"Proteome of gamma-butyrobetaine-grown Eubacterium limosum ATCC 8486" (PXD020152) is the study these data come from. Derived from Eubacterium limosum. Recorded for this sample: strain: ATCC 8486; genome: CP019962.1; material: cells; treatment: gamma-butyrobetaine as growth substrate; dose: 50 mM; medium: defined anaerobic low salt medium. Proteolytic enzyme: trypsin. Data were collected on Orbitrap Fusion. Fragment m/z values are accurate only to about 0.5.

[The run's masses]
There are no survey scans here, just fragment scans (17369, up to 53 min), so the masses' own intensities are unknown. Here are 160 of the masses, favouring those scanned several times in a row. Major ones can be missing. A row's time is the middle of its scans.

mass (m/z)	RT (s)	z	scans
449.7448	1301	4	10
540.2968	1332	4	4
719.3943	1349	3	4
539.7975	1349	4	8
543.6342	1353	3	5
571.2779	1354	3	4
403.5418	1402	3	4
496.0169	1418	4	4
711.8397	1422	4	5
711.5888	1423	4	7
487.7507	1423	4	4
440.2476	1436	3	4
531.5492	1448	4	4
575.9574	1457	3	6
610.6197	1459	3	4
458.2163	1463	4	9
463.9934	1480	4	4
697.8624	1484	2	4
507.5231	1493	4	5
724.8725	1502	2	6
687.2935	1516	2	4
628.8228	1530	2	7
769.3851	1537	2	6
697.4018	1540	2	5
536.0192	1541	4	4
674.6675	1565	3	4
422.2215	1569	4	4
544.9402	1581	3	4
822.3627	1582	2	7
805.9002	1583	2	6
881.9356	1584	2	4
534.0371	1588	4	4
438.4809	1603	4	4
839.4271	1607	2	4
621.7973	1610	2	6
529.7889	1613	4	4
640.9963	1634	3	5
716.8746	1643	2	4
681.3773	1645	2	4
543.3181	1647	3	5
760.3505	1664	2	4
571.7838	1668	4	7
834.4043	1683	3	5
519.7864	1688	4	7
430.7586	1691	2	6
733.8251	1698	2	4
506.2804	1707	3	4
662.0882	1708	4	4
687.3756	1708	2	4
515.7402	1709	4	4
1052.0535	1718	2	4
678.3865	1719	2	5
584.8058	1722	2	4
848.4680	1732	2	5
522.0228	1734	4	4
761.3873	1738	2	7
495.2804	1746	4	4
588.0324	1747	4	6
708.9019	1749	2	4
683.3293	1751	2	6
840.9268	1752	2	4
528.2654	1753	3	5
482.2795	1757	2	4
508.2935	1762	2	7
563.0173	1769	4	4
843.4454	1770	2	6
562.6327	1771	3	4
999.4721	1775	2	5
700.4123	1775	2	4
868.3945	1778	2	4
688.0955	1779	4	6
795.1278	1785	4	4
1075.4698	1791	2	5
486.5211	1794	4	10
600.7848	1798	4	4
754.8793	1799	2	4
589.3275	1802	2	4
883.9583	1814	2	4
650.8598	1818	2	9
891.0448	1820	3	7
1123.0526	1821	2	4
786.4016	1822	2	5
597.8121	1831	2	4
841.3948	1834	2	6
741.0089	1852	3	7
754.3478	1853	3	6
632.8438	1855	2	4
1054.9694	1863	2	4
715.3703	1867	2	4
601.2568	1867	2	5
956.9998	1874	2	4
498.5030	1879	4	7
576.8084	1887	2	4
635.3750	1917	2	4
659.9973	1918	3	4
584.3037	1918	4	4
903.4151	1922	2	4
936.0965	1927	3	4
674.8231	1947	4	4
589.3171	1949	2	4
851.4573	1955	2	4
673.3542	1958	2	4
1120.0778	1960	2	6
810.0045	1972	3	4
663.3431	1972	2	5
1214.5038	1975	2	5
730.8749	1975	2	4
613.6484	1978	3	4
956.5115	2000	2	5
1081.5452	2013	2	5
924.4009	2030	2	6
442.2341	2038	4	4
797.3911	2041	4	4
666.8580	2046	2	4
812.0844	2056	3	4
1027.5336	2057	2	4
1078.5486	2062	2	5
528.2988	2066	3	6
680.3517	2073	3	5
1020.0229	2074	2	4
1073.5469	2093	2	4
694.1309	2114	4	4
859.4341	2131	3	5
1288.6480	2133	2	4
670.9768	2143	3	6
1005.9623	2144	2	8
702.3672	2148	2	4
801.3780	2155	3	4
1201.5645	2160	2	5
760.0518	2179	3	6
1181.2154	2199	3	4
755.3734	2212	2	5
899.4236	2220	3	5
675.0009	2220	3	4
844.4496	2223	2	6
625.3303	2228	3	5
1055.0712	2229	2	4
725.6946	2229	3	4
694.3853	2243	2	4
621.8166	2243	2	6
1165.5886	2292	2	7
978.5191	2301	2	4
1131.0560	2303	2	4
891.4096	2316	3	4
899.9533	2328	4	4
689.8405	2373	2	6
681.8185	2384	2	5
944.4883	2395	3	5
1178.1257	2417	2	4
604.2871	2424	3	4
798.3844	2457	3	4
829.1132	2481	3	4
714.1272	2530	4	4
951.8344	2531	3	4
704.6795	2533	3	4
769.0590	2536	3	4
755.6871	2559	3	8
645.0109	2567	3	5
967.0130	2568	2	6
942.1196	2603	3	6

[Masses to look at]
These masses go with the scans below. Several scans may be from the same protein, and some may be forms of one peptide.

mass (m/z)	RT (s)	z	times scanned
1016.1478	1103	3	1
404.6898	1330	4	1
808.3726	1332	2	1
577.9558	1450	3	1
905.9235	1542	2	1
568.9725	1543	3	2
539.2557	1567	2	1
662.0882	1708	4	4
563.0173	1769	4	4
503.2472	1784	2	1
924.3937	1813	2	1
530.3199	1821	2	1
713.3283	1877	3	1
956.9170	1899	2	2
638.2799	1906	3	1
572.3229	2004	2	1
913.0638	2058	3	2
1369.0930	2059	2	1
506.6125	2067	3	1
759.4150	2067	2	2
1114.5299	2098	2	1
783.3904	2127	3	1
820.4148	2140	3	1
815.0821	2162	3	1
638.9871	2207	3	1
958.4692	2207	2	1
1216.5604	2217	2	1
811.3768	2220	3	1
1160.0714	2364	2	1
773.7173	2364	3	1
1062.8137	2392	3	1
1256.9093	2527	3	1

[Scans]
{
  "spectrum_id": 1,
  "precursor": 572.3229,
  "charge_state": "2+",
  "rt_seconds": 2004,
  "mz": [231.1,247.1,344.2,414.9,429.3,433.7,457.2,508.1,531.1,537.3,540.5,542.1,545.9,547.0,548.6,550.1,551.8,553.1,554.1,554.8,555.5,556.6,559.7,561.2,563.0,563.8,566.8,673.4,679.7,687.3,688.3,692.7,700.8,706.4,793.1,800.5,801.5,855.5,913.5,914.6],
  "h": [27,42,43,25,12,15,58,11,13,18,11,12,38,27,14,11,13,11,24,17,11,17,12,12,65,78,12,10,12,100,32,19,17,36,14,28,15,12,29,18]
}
Plausible peptides:
#1 TELLGDLLNR (very likely)
From: CCA tRNA nucleotidyltransferase (PTZ04_16115, A0ABT5US50)
Annotated peaks: 687.3 [y6], 563.0 [prec-H2O++], 457.2 [b4], 344.2 [b3], 688.3 [y6 iso1], 913.5 [y8], 800.5 [y7], 231.1 [b2], 914.6 [y8 iso1], 801.5 [y7 iso1], 855.5 [b8], 429.3 [a4]

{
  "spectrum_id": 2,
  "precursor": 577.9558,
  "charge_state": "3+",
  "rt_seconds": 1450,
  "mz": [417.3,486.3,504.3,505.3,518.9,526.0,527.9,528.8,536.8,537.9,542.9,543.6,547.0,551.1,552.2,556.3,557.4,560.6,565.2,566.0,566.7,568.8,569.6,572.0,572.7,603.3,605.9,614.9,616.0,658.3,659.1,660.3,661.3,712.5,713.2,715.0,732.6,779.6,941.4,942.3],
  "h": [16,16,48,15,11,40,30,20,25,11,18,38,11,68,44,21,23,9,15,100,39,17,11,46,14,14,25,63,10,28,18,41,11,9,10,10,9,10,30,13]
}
Plausible peptides:
#1 SAIRDDPDTTGVSIER (near certain)
From: CCA tRNA nucleotidyltransferase (PTZ04_16115, A0ABT5US50)
Annotated peaks: 614.9 [b12++], 504.3 [y4], 572.0 [prec-H2O+++], 660.3 [y6], 527.9 [b10-H2O++], 658.3 [b6 or b13++], 536.8 [b10++], 605.9 [b12-H2O++], 556.3 [b11-H2O++], 486.3 [b9++ or y4-H2O], 417.3 [y3], 565.2 [b11++], 505.3 [y4 iso1], 603.3 [y5], 661.3 [y6 iso1], 779.6 [b15++], 715.0 [b14++]

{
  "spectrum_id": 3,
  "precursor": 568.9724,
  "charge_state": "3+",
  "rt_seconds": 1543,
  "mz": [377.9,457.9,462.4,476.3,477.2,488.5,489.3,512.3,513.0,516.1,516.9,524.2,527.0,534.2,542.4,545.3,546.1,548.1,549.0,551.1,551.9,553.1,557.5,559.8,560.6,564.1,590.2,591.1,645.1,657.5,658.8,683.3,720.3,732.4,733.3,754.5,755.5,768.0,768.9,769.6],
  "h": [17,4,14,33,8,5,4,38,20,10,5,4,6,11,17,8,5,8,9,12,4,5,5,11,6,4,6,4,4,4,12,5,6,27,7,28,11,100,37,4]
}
Plausible peptides:
#1 AVAFHGHAC(+57.02)PGLAIGVK (near certain)
From: FmdE family protein (PTZ04_09195, A0ABT5UNB1)
Annotated peaks: 768.0 [y15++], 512.3 [y15+++], 476.3 [b9++], 754.5 [y8], 732.4 [y14++], 377.9 [y8++], 658.8 [y13++], 755.5 [y8 iso1], 720.3 [b7], 657.5 [y7], 457.9 [y9++]

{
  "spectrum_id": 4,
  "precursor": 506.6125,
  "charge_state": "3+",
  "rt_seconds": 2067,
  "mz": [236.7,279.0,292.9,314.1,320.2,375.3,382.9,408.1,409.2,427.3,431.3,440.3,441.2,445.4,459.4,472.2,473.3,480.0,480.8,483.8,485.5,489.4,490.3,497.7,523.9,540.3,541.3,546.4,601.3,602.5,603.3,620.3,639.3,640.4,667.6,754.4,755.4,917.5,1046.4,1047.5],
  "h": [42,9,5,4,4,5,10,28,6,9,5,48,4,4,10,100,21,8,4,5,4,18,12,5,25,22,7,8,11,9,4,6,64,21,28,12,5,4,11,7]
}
Plausible peptides:
#1 AIEILVDYEPSLR (near certain)
From: Glucose-6-phosphate isomerase (pgi, A0AAC9W4A1)
Annotated peaks: 472.2 [y4], 639.3 [b6], 440.3 [y7++], 236.7 [y4++], 667.6 [y11++], 523.9 [b9++], 540.3 [b5], 640.4 [b6 iso1], 473.3 [y4 iso1], 489.4 [y8++], 754.4 [b7], 1046.4 [b9], 601.3 [y5], 382.9 [y6++], 459.4 [b8++], 427.3 [b4], 546.4 [y9++], 541.3 [b5 iso1], 1047.5 [b9 iso1], 375.3 [y3], 755.4 [b7 iso1], 431.3 [y7-H2O++], 314.1 [b3], 917.5 [b8], 320.2 [b6++]

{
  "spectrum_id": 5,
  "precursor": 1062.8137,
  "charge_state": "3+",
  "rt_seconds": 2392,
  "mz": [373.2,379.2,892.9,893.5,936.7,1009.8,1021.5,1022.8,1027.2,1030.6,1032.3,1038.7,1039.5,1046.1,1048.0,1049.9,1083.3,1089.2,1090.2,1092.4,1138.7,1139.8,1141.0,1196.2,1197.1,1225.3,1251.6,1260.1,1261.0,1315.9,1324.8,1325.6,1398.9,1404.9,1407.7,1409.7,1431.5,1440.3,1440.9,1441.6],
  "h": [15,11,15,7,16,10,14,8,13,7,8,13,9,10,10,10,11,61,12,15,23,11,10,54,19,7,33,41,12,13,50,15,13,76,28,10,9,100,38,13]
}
Plausible peptides:
#1 C(+57.02)FAC(+57.02)EQDVTNYFEIGEMGVEHALLPEK (near certain)
From: 3-isopropylmalate dehydratase large subunit (leuC, A0AAC9QY92)
Annotated peaks: 1440.3 [y25++], 1404.9 [y24++], 1089.2 [y19++], 1196.2 [y21++], 1324.8 [y23++], 1260.1 [y22++], 1407.7 [b24++], 1138.7 [y20++], 936.7 [y8], 1092.4 [y10], 373.2 [y3], 1038.7 [y18++], 379.2 [b3], 1048.0 [b17++], 1409.7 [y13], 1009.8 [y26+++], 1225.3 [b10], 893.5 [b7-H2O]

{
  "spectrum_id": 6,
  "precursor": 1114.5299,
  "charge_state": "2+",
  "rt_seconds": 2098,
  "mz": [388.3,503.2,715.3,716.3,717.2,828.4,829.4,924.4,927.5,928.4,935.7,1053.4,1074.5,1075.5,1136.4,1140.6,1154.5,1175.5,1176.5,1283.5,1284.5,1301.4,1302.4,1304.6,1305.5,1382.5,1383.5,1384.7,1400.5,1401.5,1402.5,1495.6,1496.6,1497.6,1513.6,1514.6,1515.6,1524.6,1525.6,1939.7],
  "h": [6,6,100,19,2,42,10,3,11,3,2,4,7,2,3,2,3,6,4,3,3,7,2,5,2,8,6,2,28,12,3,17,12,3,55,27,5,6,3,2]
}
Plausible peptides:
#1 FLADQEGYETFVIPDDVGGR (near certain)
From: Glucose-6-phosphate isomerase (pgi, A0AAC9W4A1)
Annotated peaks: 715.3 [y7], 1513.6 [b13], 828.4 [y8], 1400.5 [b12], 1514.6 [b13 iso1], 716.3 [y7 iso1], 1495.6 [b13-H2O], 1401.5 [b12 iso1], 927.5 [y9], 829.4 [y8 iso1], 1382.5 [b12-H2O], 1074.5 [y10], 1301.4 [b11], 1175.5 [y11], 388.3 [y4], 1524.6 [y14], 503.2 [y5], 1304.6 [y12], 1053.4 [b9], 1176.5 [y11 iso1], 1154.5 [b10], 1136.4 [b10-H2O], 1283.5 [b11-H2O], 924.4 [b8], 928.4 [y9 iso1], 1525.6 [y14 iso1], 1302.4 [b11 iso1], 1075.5 [y10 iso1], 1305.5 [y12 iso1]

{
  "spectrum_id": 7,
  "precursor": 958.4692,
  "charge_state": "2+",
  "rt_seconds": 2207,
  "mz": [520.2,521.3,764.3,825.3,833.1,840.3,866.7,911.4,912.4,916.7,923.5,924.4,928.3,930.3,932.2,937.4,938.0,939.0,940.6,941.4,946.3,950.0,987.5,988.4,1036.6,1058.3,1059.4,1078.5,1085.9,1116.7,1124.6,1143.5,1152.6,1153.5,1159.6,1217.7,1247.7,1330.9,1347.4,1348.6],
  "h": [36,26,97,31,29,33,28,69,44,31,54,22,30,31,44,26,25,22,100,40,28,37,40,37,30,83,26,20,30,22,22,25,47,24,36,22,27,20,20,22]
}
Plausible peptides:
#1 AVITALTSTFFN(+0.98)EETDR (likely)
From: Glucose-6-phosphate isomerase (pgi, A0AAC9W4A1), if the peptide is right
Annotated peaks: 764.3 [y6], 1058.3 [y8], 911.4 [y7], 1152.6 [b11], 912.4 [y7 iso1], 987.5 [b10-H2O], 520.2 [y4], 1159.6 [y9], 1059.4 [y8 iso1], 1153.5 [b11 iso1], 1124.6 [a11], 1347.4 [y11]

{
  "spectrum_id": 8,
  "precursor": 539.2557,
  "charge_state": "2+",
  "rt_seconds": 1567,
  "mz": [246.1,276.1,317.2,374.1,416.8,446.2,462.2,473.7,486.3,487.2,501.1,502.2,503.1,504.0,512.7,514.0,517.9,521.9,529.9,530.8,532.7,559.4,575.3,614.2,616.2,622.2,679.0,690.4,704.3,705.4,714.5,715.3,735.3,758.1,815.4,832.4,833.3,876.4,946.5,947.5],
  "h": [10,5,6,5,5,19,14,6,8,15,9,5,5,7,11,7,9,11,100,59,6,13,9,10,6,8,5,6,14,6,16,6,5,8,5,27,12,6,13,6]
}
Plausible peptides:
#1 MNQELWEK (near certain)
From: FmdE family protein (PTZ04_09195, A0ABT5UNB1)
Annotated peaks: 529.9 [prec-H2O++], 832.4 [y6], 462.2 [y3], 704.3 [y5], 946.5 [y7], 833.3 [y6 iso1], 246.1 [b2], 575.3 [y4], 486.3 [b4-NH3], 616.2 [b5], 705.4 [y5 iso1], 473.7 [y7++], 947.5 [y7 iso1], 815.4 [y6-NH3], 503.1 [b4], 416.8 [y6++], 374.1 [b3], 276.1 [y2]

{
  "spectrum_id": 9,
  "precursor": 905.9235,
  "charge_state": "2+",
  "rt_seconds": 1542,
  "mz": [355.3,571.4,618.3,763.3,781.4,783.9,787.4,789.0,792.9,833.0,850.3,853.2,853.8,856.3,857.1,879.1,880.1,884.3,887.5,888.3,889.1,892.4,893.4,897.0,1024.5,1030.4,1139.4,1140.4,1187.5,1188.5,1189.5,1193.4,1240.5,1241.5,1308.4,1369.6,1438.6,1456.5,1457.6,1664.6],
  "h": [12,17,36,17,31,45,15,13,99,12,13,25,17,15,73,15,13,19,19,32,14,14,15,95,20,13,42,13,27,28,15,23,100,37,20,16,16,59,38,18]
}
Plausible peptides:
#1 ILQSETDDQYDENLK (near certain)
From: BMP family ABC transporter substrate-binding protein (B2M23_09040, A0AAC9QU54)
Annotated peaks: 1240.5 [y10], 792.9 [y13++], 897.0 [prec-H2O++], 1456.5 [y12], 783.9 [y13-H2O++], 1139.4 [y9], 1457.6 [y12 iso1], 1241.5 [y10 iso1], 618.3 [y5], 781.4 [y6], 1193.4 [b10], 1024.5 [y8], 1308.4 [b11], 884.3 [b8-H2O], 1664.6 [b14], 571.4 [b5], 763.3 [y6-H2O], 1369.6 [y11], 1438.6 [y12-H2O], 787.4 [b7], 892.4 [y7-NH3], 1030.4 [b9], 1140.4 [y9 iso1], 355.3 [b3]

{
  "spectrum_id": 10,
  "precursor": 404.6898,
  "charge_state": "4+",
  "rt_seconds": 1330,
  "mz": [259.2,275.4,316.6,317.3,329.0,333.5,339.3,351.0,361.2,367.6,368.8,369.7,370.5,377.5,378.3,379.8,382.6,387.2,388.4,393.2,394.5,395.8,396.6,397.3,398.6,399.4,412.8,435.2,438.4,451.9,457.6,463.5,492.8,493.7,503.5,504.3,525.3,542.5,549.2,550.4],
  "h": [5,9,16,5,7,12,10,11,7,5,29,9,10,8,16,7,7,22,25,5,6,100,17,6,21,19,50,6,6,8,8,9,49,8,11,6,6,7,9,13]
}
Plausible peptides:
#1 KVC(+57.02)EDC(+57.02)FKPYNR (near certain)
From: FmdE family protein (PTZ04_09195, A0ABT5UNB1)
Annotated peaks: 412.8 [y6++], 492.8 [y7++], 316.6 [b5++], 550.4 [y8++], 339.3 [y5++], 549.2 [y4]

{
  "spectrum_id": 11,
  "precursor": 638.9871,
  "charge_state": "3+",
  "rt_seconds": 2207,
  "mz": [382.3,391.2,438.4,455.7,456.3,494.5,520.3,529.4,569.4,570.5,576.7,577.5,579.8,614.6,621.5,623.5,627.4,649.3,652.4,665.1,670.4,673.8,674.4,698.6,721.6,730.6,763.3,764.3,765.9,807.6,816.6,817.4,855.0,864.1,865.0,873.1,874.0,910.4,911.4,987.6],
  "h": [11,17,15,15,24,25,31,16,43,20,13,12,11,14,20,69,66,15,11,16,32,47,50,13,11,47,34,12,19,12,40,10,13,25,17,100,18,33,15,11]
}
Plausible peptides:
#1 AVITALTSTFFNEETDR (near certain)
From: Glucose-6-phosphate isomerase (pgi, A0AAC9W4A1)
Annotated peaks: 873.1 [y15++], 623.5 [y10++], 673.8 [y11++], 730.6 [y12++], 569.4 [b6], 816.6 [y14++], 763.3 [y6], 910.4 [y7], 670.4 [b7], 520.3 [y4], 494.5 [b10-H2O++], 456.3 [b5], 570.5 [b6 iso1], 765.9 [y13++], 391.2 [y3], 529.4 [y8++], 438.4 [b5-H2O], 649.3 [y5], 911.4 [y7 iso1], 698.6 [b13++], 764.3 [y6 iso1], 652.4 [b7-H2O], 579.8 [y9++], 987.6 [b10-H2O], 382.3 [y6++]

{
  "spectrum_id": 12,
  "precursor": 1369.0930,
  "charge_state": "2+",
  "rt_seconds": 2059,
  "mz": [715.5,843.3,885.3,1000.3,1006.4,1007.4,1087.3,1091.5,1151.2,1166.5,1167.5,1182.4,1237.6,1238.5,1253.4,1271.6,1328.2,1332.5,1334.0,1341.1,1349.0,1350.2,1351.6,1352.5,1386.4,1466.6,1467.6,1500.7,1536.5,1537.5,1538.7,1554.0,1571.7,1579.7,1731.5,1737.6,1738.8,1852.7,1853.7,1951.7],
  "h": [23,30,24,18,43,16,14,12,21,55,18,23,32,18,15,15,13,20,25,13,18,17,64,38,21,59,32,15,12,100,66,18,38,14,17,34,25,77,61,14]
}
Plausible peptides:
#1 SGYEEYGVDSLADNAC(+57.02)YQYTLYR (near certain)
From: Glucose-6-phosphate isomerase (pgi, A0AAC9W4A1)
Annotated peaks: 1537.5 [y12], 1852.7 [y15], 1538.7 [y12 iso1], 1351.6 [y10], 1853.7 [y15 iso1], 1466.6 [y11], 1166.5 [y8], 1006.4 [y7], 1571.7 [b15], 1352.5 [y10 iso1], 1737.6 [y14], 1467.6 [y11 iso1], 1237.6 [y9], 843.3 [y6], 1738.8 [y14 iso1], 885.3 [b8], 715.5 [y5], 1182.4 [b11-H2O], 1151.2 [y19++], 1386.4 [b13], 1000.3 [b9], 1167.5 [y8 iso1], 1238.5 [y9 iso1], 1731.5 [b16], 1007.4 [y7 iso1], 1253.4 [b12-H2O], 1500.7 [b14], 1271.6 [b12], 1951.7 [y16], 1087.3 [b10]

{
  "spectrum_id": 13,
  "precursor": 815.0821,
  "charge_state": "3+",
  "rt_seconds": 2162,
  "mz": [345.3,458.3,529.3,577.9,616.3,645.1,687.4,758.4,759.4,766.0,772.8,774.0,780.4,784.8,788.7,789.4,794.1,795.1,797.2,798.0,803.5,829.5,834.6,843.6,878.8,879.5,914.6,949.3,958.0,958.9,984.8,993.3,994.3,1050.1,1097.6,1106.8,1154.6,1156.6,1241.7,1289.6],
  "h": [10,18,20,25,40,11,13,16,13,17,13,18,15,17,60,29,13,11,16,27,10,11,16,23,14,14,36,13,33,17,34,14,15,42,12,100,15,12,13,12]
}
Plausible peptides:
#1 MGHVDSEVYLASPEVAAASAILGR (near certain)
From: 3-isopropylmalate dehydratase large subunit (leuC, A0AAC9QY92)
Annotated peaks: 1106.8 [b22++], 1050.1 [b21++], 616.3 [y6], 914.6 [b18++], 958.0 [b19++], 577.9 [y12++], 843.6 [b16++], 529.3 [y5], 458.3 [y4], 758.4 [y8], 1154.6 [y12], 993.3 [b20++], 878.8 [b17++], 1241.7 [y13], 687.4 [y7], 1097.6 [b22-H2O++], 1289.6 [b12], 1156.6 [y23++], 829.5 [y9], 645.1 [b12++], 345.3 [y3]

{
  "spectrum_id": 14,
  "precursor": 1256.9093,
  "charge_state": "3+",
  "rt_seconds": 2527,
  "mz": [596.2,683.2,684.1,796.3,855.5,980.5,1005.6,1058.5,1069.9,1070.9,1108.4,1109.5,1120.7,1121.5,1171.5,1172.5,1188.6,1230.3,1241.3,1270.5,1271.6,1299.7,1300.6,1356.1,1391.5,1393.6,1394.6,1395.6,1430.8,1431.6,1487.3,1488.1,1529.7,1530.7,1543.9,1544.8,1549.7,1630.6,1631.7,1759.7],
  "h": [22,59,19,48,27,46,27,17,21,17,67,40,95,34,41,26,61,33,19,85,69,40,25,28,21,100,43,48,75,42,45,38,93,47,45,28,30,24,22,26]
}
Plausible peptides:
#1 LGIGQSEDEEIVC(+57.02)VTENDAC(+57.02)GVDAVQAILSC(+57.02)TMGK (very likely)
From: FmdE family protein (PTZ04_09195, A0ABT5UNB1)
Annotated peaks: 1393.6 [y13], 1120.7 [y21++], 1529.7 [b14], 1270.5 [b12], 1430.8 [b27++], 1271.6 [b12 iso1], 1108.4 [y10], 1188.6 [b22++], 683.2 [y6], 1395.6 [b26++], 796.3 [y7], 1530.7 [b14 iso1], 980.5 [y9], 1487.3 [b28++], 1543.9 [b29++], 1394.6 [y13 iso1], 1171.5 [b11], 1299.7 [y24++], 1109.5 [y10 iso1], 1549.7 [y15], 1356.1 [y25++], 1005.6 [y19++], 855.5 [y16++], 1172.5 [b11 iso1], 1759.7 [b16], 1630.6 [b15], 1631.7 [b15 iso1], 596.2 [y5], 1069.9 [y20++], 684.1 [y6 iso1], 1241.3 [y23-H2O++ or y23-NH3++], 1058.5 [b10]

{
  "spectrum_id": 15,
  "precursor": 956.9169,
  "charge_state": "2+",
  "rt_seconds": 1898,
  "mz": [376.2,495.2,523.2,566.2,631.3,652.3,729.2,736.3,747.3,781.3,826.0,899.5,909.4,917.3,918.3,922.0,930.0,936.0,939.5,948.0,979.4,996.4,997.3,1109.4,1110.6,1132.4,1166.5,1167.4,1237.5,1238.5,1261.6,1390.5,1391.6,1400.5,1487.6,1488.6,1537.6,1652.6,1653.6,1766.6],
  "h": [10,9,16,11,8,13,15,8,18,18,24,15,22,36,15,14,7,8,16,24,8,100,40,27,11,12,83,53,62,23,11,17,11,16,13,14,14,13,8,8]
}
Plausible peptides:
#1 FDYSYAGLSQEEFDNK (near certain)
From: Glucose-6-phosphate isomerase (pgi, A0AAC9W4A1)
Annotated peaks: 996.4 [y8], 1166.5 [y10], 1237.5 [y11], 1167.4 [y10 iso1], 997.3 [y8 iso1], 917.3 [b8], 1109.4 [y9], 948.0 [prec-H2O++], 826.0 [y14++], 1238.5 [y11 iso1], 909.4 [y7], 781.3 [y6], 747.3 [b6], 1390.5 [b12], 523.2 [y4], 1400.5 [y12], 918.3 [b8 iso1], 899.5 [b8-H2O], 729.2 [b6-H2O], 1537.6 [b13], 1488.6 [y13 iso1], 1652.6 [b14], 652.3 [y5], 1487.6 [y13], 1132.4 [b10], 1261.6 [b11], 1110.6 [y9 iso1], 1391.6 [b12 iso1], 376.2 [y3], 495.2 [b4-H2O], 1653.6 [b14 iso1], 1766.6 [b15], 979.4 [y8-NH3], 631.3 [b11++]

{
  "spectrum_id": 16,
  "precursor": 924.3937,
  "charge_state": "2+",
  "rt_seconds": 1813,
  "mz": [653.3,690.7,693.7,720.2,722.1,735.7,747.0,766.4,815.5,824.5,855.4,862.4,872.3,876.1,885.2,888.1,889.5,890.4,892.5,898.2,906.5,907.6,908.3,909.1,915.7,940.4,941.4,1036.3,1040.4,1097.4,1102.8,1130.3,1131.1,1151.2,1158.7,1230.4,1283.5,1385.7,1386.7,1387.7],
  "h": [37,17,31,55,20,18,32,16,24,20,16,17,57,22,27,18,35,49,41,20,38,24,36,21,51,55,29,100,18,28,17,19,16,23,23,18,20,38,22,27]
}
Plausible peptides:
#1 SMEFAGEGVSSLTM(+15.99)DDR (very likely)
From: 3-isopropylmalate dehydratase large subunit (leuC, A0AAC9QY92)
Annotated peaks: 940.4 [y8], 915.7 [prec-H2O++], 890.4 [b9-H2O], 653.3 [y5], 908.3 [b9], 941.4 [y8 iso1], 815.5 [y15++], 766.4 [y6]

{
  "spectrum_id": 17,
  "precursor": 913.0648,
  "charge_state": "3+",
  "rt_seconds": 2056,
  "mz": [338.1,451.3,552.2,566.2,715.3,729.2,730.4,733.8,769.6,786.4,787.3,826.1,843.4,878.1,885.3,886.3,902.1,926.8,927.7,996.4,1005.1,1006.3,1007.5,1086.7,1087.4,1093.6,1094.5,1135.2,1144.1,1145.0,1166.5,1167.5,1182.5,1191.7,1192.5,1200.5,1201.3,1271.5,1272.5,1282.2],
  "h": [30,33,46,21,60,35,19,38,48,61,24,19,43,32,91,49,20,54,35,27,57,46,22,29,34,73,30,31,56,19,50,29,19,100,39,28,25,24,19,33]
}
The same neutral mass as scan 12, in a different charge state and at about the same time. Shared peaks include that scan's b8, b10, b12, y5, y6 and y8.
Plausible peptides:
#1 SGYEEYGVDSLADNAC(+57.02)YQYTLYR (near certain)
From: Glucose-6-phosphate isomerase (pgi, A0AAC9W4A1)
Annotated peaks: 885.3 [b8], 1093.6 [b19++], 786.4 [b15++], 715.3 [y5], 1005.1 [y17++], 1144.1 [b20++], 926.8 [y15++], 1166.5 [y8], 886.3 [b8 iso1], 769.6 [y12++], 552.2 [y4], 843.4 [y6], 733.8 [y11++], 729.2 [b6], 1087.4 [b10], 1282.2 [b22++], 451.3 [y3], 338.1 [y2], 1167.5 [y8 iso1], 1086.7 [y18++], 1200.5 [b11], 996.4 [y17-NH3++ or y17-H2O++], 1201.3 [b11 iso1], 1271.5 [b12], 566.2 [b5], 1272.5 [b12 iso1], 1182.5 [b11-H2O], 826.1 [y13++]

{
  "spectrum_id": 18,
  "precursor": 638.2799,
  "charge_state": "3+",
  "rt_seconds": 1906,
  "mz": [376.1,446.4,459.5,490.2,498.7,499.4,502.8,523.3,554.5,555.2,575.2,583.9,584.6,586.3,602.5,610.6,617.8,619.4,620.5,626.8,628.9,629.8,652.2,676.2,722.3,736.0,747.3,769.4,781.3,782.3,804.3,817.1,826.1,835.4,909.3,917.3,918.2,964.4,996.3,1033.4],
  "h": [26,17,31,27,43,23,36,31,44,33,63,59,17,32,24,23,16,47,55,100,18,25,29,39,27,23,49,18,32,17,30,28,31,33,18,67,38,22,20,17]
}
Same neutral mass as scan 15, at another charge and at about the same time. Shared peaks include that scan's b8, y3, y4, y5, y6, y7, y8 and y14++.
Plausible peptides:
#1 FDYSYAGLSQEEFDNK (near certain)
From: Glucose-6-phosphate isomerase (pgi, A0AAC9W4A1)
Annotated peaks: 917.3 [b8], 583.9 [y10++], 747.3 [b6], 619.4 [y11++], 498.7 [y8++], 676.2 [b5], 918.2 [b8 iso1], 502.8 [b9++], 781.3 [y6], 459.5 [b8++], 826.1 [y14++], 523.3 [y4], 804.3 [b7], 652.2 [y5], 376.1 [y3], 996.3 [y8], 769.4 [b13++], 909.3 [y7], 782.3 [y6 iso1]

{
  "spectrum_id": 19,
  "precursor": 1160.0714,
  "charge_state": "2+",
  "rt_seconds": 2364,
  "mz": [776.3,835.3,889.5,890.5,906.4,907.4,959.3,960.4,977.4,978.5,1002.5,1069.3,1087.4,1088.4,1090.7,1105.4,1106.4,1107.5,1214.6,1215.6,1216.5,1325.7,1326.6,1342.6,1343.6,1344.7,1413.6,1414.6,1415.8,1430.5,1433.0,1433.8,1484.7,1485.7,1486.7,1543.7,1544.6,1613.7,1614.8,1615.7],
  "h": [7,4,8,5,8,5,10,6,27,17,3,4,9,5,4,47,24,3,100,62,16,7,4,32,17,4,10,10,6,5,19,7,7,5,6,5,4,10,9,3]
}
Plausible peptides:
#1 GFTDWVEAAQPDILC(+57.02)LQEVK (very likely)
From: Exodeoxyribonuclease III (PTZ04_10500, A0ABT5UP15)
Annotated peaks: 1214.6 [y10], 1215.6 [y10 iso1], 1105.4 [b10], 1342.6 [y11], 977.4 [b9], 1106.4 [b10 iso1], 1343.6 [y11 iso1], 978.5 [b9 iso1], 1613.7 [y14], 959.3 [b9-H2O], 1413.6 [y12], 1414.6 [y12 iso1], 1087.4 [b10-H2O], 1614.8 [y14 iso1], 889.5 [y7], 906.4 [b8], 1484.7 [y13], 776.3 [y6], 1325.7 [y11-NH3], 890.5 [y7 iso1], 1543.7 [b14], 1430.5 [b13], 1485.7 [y13 iso1], 907.4 [b8 iso1], 1326.6 [y11-NH3 iso1], 1544.6 [b14 iso1], 835.3 [b7], 1002.5 [y8]

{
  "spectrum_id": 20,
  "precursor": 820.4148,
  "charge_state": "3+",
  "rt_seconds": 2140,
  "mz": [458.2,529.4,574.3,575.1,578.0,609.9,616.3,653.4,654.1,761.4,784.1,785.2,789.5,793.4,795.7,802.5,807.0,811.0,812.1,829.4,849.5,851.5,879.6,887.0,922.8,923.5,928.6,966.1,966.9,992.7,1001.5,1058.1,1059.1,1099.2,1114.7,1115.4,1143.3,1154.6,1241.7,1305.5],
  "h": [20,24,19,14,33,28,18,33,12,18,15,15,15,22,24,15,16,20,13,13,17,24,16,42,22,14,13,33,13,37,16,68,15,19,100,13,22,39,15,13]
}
Relative to scan 13, the neutral mass is about 16.00 Da heavier. Recurring here: scan 13's y4, y6, y9, y12, y12++ and y13. Shifted by that mass, divided by the ion's charge: that scan's b12 to 1305.5, b12++ to 653.4, b16++ to 851.5, b17++ to 887.0, b18++ to 922.8.
Plausible peptides:
#1 M(+15.99)GHVDSEVYLASPEVAAASAILGR (near certain)
From: 3-isopropylmalate dehydratase large subunit (leuC, A0AAC9QY92)
Annotated peaks: 1114.7 [b22++], 1058.1 [b21++], 887.0 [b17++], 1154.6 [y12], 992.7 [b20-H2O++], 578.0 [y12++], 653.4 [b12++], 966.1 [b19++], 609.9 [b11++], 851.5 [b16++], 529.4 [y5 or y11++], 922.8 [b18++], 1143.3 [b23++], 458.2 [y4], 574.3 [b10++], 616.3 [y6], 807.0 [b15-H2O++], 1241.7 [y13], 1305.5 [b12], 928.6 [y10], 829.4 [y9]

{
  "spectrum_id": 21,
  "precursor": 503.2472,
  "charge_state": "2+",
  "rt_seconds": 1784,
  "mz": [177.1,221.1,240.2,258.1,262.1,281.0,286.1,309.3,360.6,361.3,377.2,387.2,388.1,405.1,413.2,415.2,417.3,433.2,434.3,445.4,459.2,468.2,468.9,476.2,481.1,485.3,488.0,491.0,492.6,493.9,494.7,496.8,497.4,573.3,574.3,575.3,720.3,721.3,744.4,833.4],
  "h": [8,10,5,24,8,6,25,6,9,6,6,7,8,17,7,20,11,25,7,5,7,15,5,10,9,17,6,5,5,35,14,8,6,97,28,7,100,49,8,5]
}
Plausible peptides:
#1 N(+0.98)GIFPVDDK (near certain)
From: 3-isopropylmalate dehydratase large subunit (leuC, A0AAC9QY92)
Annotated peaks: 720.3 [y6], 573.3 [y5], 721.3 [y6 iso1], 493.9 [prec-H2O++], 574.3 [y5 iso1], 286.1 [b3], 433.2 [b4], 258.1 [a3], 415.2 [b4-H2O], 417.3 [y7++], 476.2 [y4], 360.6 [y6++], 744.4 [b7], 262.1 [y2], 434.3 [b4 iso1], 459.2 [y4-NH3], 377.2 [y3], 833.4 [y7]

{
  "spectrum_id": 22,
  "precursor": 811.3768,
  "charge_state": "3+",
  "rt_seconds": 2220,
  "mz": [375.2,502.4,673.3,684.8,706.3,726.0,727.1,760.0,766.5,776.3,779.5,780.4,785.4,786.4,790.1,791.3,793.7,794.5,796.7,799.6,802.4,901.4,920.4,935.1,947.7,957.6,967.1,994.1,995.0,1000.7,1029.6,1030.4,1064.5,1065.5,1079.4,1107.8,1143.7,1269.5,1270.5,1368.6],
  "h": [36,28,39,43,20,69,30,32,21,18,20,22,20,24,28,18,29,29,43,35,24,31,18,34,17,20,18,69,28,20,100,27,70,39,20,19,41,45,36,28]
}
Plausible peptides:
#1 AFEADADAEYDAVYDINLADIK (very likely)
From: 3-isopropylmalate dehydratase large subunit (leuC, A0AAC9QY92)
Annotated peaks: 1029.6 [b19++], 1064.5 [y9], 994.1 [b18++], 1269.5 [b12], 684.8 [b13++], 1143.7 [b21++], 673.3 [y6], 1065.5 [y9 iso1], 375.2 [y3], 1270.5 [b12 iso1], 901.4 [y8], 1368.6 [b13], 786.4 [y7], 766.5 [b14++], 1107.8 [y20++], 920.4 [b9]

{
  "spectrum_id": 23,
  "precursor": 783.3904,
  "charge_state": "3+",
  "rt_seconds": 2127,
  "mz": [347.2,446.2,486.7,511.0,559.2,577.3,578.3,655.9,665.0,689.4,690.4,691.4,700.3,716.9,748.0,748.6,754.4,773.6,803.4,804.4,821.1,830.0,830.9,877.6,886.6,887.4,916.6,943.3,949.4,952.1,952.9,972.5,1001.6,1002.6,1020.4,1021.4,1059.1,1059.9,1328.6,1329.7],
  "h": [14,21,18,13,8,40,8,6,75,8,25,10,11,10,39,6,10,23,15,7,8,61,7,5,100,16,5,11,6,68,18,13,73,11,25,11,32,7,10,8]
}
Plausible peptides:
#1 NHVLSPDGEAPGEEIILMVDGR (near certain)
From: MoaD family protein (B2M23_16030, A0AAC9W448)
Annotated peaks: 886.6 [b17++], 665.0 [y12++], 1001.6 [b19++], 952.1 [b18++], 830.0 [b16++], 577.3 [y5], 1059.1 [b20++], 1020.4 [b10], 690.4 [y6], 773.6 [b15++], 446.2 [y4], 803.4 [y7], 347.2 [y3], 511.0 [b10++], 943.3 [y18++ or b18-H2O++], 700.3 [y13++], 1021.4 [b10 iso1], 1328.6 [y12], 716.9 [b14++], 691.4 [y6 iso1], 821.1 [b16-H2O++], 578.3 [y5 iso1], 1329.7 [y12 iso1], 804.4 [y7 iso1], 655.9 [y12-H2O++], 949.4 [b9], 877.6 [b17-H2O++], 916.6 [y8]

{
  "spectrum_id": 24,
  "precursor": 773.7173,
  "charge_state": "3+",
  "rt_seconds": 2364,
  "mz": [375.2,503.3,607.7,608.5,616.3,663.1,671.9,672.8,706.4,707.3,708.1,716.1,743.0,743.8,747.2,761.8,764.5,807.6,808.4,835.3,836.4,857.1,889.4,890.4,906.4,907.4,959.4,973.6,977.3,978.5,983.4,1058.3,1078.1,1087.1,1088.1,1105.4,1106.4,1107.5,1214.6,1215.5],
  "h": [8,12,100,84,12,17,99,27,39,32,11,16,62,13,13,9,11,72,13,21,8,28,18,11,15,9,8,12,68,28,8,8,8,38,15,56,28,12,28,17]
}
The same neutral mass as scan 19, in a different charge state and at about the same time. Recurring here: that scan's b7, b8, b9, b10, y7 and y10.
Plausible peptides:
#1 GFTDWVEAAQPDILC(+57.02)LQEVK (near certain)
From: Exodeoxyribonuclease III (PTZ04_10500, A0ABT5UP15)
Annotated peaks: 607.7 [y10++], 671.9 [y11++], 807.6 [y14++], 977.3 [b9], 743.0 [y13++], 1105.4 [b10], 706.4 [b6], 1087.1 [b19++], 1214.6 [y10], 978.5 [b9 iso1], 857.1 [y15++], 1106.4 [b10 iso1], 835.3 [b7], 889.4 [y7], 1215.5 [y10 iso1], 716.1 [b13++], 906.4 [b8], 616.3 [y5], 503.3 [y4], 890.4 [y7 iso1], 907.4 [b8 iso1], 836.4 [b7 iso1], 375.2 [y3], 959.4 [b9-H2O], 1078.1 [b19-H2O++], 1058.3 [y18++]

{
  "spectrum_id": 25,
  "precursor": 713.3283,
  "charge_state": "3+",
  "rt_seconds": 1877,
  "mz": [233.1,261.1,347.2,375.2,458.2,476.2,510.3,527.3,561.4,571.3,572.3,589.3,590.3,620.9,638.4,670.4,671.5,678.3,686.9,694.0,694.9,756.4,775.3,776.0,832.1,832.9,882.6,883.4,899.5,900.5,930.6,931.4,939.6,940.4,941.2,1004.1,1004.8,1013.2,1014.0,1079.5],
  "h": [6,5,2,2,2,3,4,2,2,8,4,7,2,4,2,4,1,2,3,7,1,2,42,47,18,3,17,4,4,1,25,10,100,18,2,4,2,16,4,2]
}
Plausible peptides:
#1 IFNTIYC(+57.02)ELC(+57.02)GEGAPEHK (very likely)
From: FmdE family protein (PTZ04_09195, A0ABT5UNB1)
Annotated peaks: 939.6 [y16++], 775.3 [y13++], 930.6 [y16-H2O++], 832.1 [y14++], 882.6 [y15++], 1013.2 [y17++], 571.3 [b5-H2O], 589.3 [b5], 694.0 [y12++], 233.1 [a2], 261.1 [b2], 510.3 [y4], 476.2 [b4], 347.2 [a3], 590.3 [b5 iso1], 561.4 [a5], 1079.5 [y10-H2O], 375.2 [b3], 458.2 [b4-H2O], 638.4 [y6]

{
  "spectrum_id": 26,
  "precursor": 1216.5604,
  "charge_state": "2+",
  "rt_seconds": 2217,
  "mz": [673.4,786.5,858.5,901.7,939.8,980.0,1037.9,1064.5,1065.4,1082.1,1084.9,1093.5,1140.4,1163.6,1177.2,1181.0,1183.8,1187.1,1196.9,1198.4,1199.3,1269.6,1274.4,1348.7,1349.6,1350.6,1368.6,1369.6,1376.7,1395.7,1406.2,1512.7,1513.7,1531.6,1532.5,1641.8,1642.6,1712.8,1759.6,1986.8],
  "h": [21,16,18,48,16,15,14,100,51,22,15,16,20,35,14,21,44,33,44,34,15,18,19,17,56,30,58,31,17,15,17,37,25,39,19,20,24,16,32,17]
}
The same neutral mass as scan 22, at another charge and at about the same time. Recurring here: that scan's b12, b13, y6, y7 and y9.
Plausible peptides:
#1 AFEADADAEYDAVYDINLADIK (near certain)
From: 3-isopropylmalate dehydratase large subunit (leuC, A0AAC9QY92)
Annotated peaks: 1064.5 [y9], 1368.6 [b13], 1349.6 [y12], 1065.4 [y9 iso1], 1531.6 [b14], 1512.7 [y13], 1163.6 [y10], 1198.4 [b11], 1759.6 [b16], 1369.6 [b13 iso1], 1350.6 [y12 iso1], 1513.7 [y13 iso1], 1642.6 [y14 iso1], 1181.0 [y21++], 673.4 [y6], 1641.8 [y14], 1532.5 [b14 iso1], 1269.6 [b12], 1986.8 [b18], 1712.8 [y15], 786.5 [y7], 1199.3 [b11 iso1]

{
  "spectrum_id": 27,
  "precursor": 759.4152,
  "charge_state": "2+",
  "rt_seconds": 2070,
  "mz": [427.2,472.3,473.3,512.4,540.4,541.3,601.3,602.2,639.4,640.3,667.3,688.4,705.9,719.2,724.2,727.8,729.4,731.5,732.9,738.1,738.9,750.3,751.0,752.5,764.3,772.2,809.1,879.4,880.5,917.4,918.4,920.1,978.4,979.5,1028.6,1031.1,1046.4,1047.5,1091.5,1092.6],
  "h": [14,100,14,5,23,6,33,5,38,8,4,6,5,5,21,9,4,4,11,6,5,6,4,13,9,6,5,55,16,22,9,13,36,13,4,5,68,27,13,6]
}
The same neutral mass as scan 4, at another charge and at about the same time. Recurring here: scan 4's b4, b5, b6, b8, b9, y4, y5 and y11++.
Plausible peptides:
#1 AIEILVDYEPSLR (near certain)
From: Glucose-6-phosphate isomerase (pgi, A0AAC9W4A1)
Annotated peaks: 472.3 [y4], 1046.4 [b9], 879.4 [y7], 639.4 [b6], 978.4 [y8], 601.3 [y5], 1047.5 [b9 iso1], 540.4 [b5], 917.4 [b8], 724.2 [y12++], 880.5 [y7 iso1], 427.2 [b4], 473.3 [y4 iso1], 1091.5 [y9], 979.5 [y8 iso1], 918.4 [b8 iso1], 764.3 [y6], 640.3 [b6 iso1], 1092.6 [y9 iso1], 541.3 [b5 iso1], 602.2 [y5 iso1], 512.4 [a5], 667.3 [y11++], 1028.6 [b9-H2O]

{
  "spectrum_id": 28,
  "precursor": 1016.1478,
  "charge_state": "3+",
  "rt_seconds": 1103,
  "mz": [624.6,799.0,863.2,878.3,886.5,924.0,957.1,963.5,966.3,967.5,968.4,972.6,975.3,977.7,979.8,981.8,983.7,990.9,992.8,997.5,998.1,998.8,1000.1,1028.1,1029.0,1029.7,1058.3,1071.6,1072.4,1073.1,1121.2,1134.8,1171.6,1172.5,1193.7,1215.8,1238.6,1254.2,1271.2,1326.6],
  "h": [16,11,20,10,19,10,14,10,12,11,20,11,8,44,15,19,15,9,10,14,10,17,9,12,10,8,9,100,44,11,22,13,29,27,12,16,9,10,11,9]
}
Plausible peptides:
#1 DFIEAGATVSTPTC(+57.02)GPC(+57.02)LGGHMGILAAGER picked at isotope +1 (very likely)
From: 3-isopropylmalate dehydratase large subunit (leuC, A0AAC9QY92)
Annotated peaks: 1071.6 [y21++], 977.7 [y19++ or y29+++], 1171.6 [y23++ or b12-H2O], 1121.2 [y22++], 886.5 [b9-H2O], 1215.8 [b24++], 1028.1 [y20++], 1271.2 [y26++], 878.3 [y17++]

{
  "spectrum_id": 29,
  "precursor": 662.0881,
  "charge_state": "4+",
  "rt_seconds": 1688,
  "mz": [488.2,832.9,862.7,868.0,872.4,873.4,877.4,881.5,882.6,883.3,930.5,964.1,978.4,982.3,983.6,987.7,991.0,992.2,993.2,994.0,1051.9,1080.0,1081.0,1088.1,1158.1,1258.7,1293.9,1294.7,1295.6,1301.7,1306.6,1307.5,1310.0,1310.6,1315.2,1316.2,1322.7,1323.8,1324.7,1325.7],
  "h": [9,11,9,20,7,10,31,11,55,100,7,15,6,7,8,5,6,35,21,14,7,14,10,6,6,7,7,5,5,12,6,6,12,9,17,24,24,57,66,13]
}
Plausible peptides: unassigned

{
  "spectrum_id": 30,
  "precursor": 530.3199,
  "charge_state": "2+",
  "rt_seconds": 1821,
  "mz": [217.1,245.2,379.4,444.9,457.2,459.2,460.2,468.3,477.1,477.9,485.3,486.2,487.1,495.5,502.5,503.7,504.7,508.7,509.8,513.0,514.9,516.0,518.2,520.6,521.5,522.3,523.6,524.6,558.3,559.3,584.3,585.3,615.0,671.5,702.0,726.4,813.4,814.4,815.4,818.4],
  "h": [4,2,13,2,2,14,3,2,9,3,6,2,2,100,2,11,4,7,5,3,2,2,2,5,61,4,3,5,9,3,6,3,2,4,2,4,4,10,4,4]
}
Plausible peptides:
#1 QLFIVGGAVR (very likely)
From: CCA tRNA nucleotidyltransferase (PTZ04_16115, A0ABT5US50)
Annotated peaks: 521.5 [prec-H2O++], 459.2 [y5], 558.3 [y6], 584.3 [b5-NH3], 485.3 [b4-NH3], 818.4 [y8], 671.5 [y7], 460.2 [y5 iso1], 559.3 [y6 iso1], 585.3 [b5-NH3 iso1], 486.2 [b4-NH3 iso1]

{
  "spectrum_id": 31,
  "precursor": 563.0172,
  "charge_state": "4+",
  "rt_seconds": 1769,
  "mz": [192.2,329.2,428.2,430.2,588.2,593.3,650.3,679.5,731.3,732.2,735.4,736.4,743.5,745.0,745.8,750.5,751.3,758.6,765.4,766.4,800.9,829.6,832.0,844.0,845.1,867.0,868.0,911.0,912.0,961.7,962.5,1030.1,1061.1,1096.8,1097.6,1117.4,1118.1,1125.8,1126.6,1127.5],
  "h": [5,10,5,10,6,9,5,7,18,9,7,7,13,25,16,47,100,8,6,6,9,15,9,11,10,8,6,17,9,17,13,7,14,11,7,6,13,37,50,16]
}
Plausible peptides: unidentified

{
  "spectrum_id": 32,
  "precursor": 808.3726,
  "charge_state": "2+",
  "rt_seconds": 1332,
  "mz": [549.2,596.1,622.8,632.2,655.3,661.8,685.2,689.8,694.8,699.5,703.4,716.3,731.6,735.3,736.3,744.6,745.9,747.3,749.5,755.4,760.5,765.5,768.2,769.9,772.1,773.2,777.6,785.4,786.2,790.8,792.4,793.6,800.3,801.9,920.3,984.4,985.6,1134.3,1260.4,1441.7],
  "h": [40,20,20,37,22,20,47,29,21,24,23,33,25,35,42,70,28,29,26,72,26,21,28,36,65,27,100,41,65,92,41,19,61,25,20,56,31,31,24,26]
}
Plausible peptides:
#1 KVC(+57.02)EDC(+57.02)FKPYNR (near certain)
From: FmdE family protein (PTZ04_09195, A0ABT5UNB1)
Annotated peaks: 744.6 [y11++], 984.4 [y7], 792.4 [b6], 549.2 [y4], 632.2 [b5], 985.6 [y7 iso1], 1441.7 [b11], 694.8 [y10++], 793.6 [b6 iso1]

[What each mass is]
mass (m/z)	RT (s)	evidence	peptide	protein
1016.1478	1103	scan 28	DFIEAGATVSTPTC(+57.02)GPC(+57.02)LGGHMGILAAGER picked at isotope +1	leuC
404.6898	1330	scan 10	KVC(+57.02)EDC(+57.02)FKPYNR	FmdE family protein (A0ABT5UNB1)
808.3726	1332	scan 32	KVC(+57.02)EDC(+57.02)FKPYNR	FmdE family protein (A0ABT5UNB1)
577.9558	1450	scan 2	SAIRDDPDTTGVSIER	CCA tRNA nucleotidyltransferase (A0ABT5US50)
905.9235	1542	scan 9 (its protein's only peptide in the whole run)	ILQSETDDQYDENLK	BMP family ABC transporter substrate-binding protein (A0AAC9QU54) (rests on one peptide)
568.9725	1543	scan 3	AVAFHGHAC(+57.02)PGLAIGVK	FmdE family protein (A0ABT5UNB1)
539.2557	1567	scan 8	MNQELWEK	FmdE family protein (A0ABT5UNB1)
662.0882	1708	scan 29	unknown	-
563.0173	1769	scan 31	unknown	-
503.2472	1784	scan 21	N(+0.98)GIFPVDDK	leuC
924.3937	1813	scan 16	SMEFAGEGVSSLTM(+15.99)DDR	leuC
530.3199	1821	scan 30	QLFIVGGAVR	CCA tRNA nucleotidyltransferase (A0ABT5US50)
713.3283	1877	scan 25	IFNTIYC(+57.02)ELC(+57.02)GEGAPEHK	FmdE family protein (A0ABT5UNB1)
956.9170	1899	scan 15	FDYSYAGLSQEEFDNK	pgi
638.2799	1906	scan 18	FDYSYAGLSQEEFDNK	pgi
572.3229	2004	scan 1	TELLGDLLNR	CCA tRNA nucleotidyltransferase (A0ABT5US50)
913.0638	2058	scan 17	SGYEEYGVDSLADNAC(+57.02)YQYTLYR	pgi
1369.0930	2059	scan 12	SGYEEYGVDSLADNAC(+57.02)YQYTLYR	pgi
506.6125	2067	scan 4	AIEILVDYEPSLR	pgi
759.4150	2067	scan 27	AIEILVDYEPSLR	pgi
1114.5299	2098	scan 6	FLADQEGYETFVIPDDVGGR	pgi
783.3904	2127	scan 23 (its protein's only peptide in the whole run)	NHVLSPDGEAPGEEIILMVDGR	MoaD family protein (A0AAC9W448) (rests on one peptide)
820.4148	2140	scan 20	M(+15.99)GHVDSEVYLASPEVAAASAILGR	leuC
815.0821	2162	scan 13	MGHVDSEVYLASPEVAAASAILGR	leuC
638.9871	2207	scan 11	AVITALTSTFFNEETDR	pgi
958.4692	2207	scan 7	AVITALTSTFFN(+0.98)EETDR (uncertain)	pgi, if the peptide is right
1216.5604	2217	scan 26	AFEADADAEYDAVYDINLADIK	leuC
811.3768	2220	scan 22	AFEADADAEYDAVYDINLADIK	leuC
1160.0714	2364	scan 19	GFTDWVEAAQPDILC(+57.02)LQEVK	Exodeoxyribonuclease III (A0ABT5UP15)
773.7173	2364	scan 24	GFTDWVEAAQPDILC(+57.02)LQEVK	Exodeoxyribonuclease III (A0ABT5UP15)
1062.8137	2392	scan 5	C(+57.02)FAC(+57.02)EQDVTNYFEIGEMGVEHALLPEK	leuC
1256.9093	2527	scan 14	LGIGQSEDEEIVC(+57.02)VTENDAC(+57.02)GVDAVQAILSC(+57.02)TMGK	FmdE family protein (A0ABT5UNB1)

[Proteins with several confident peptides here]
- Scans 1, 2 and 30: 3 peptides of CCA tRNA nucleotidyltransferase (PTZ04_16115, A0ABT5US50). These scans cover residues 18-27, 175-190 and 214-223 of its 415 residues.
- Scans 3, 8, 10, 14, 25 and 32: 5 peptides of FmdE family protein (PTZ04_09195, A0ABT5UNB1). These scans cover residues 1-25, 34-68, 136-153 and 161-172 of its 174 residues.
- Scans 4, 6, 11, 12, 15, 17, 18 and 27: 5 peptides of Glucose-6-phosphate isomerase (pgi, A0AAC9W4A1). These scans cover residues 5-20, 87-103, 183-202, 230-252 and 261-273 of its 446 residues. Scan 7 may belong here too.
- Scans 5, 13, 16, 20, 21, 22, 26 and 28: 6 peptides of 3-isopropylmalate dehydratase large subunit (leuC, A0AAC9QY92). These scans cover residues 84-110, 195-211, 225-233, 248-269, 348-377 and 390-413 of its 420 residues.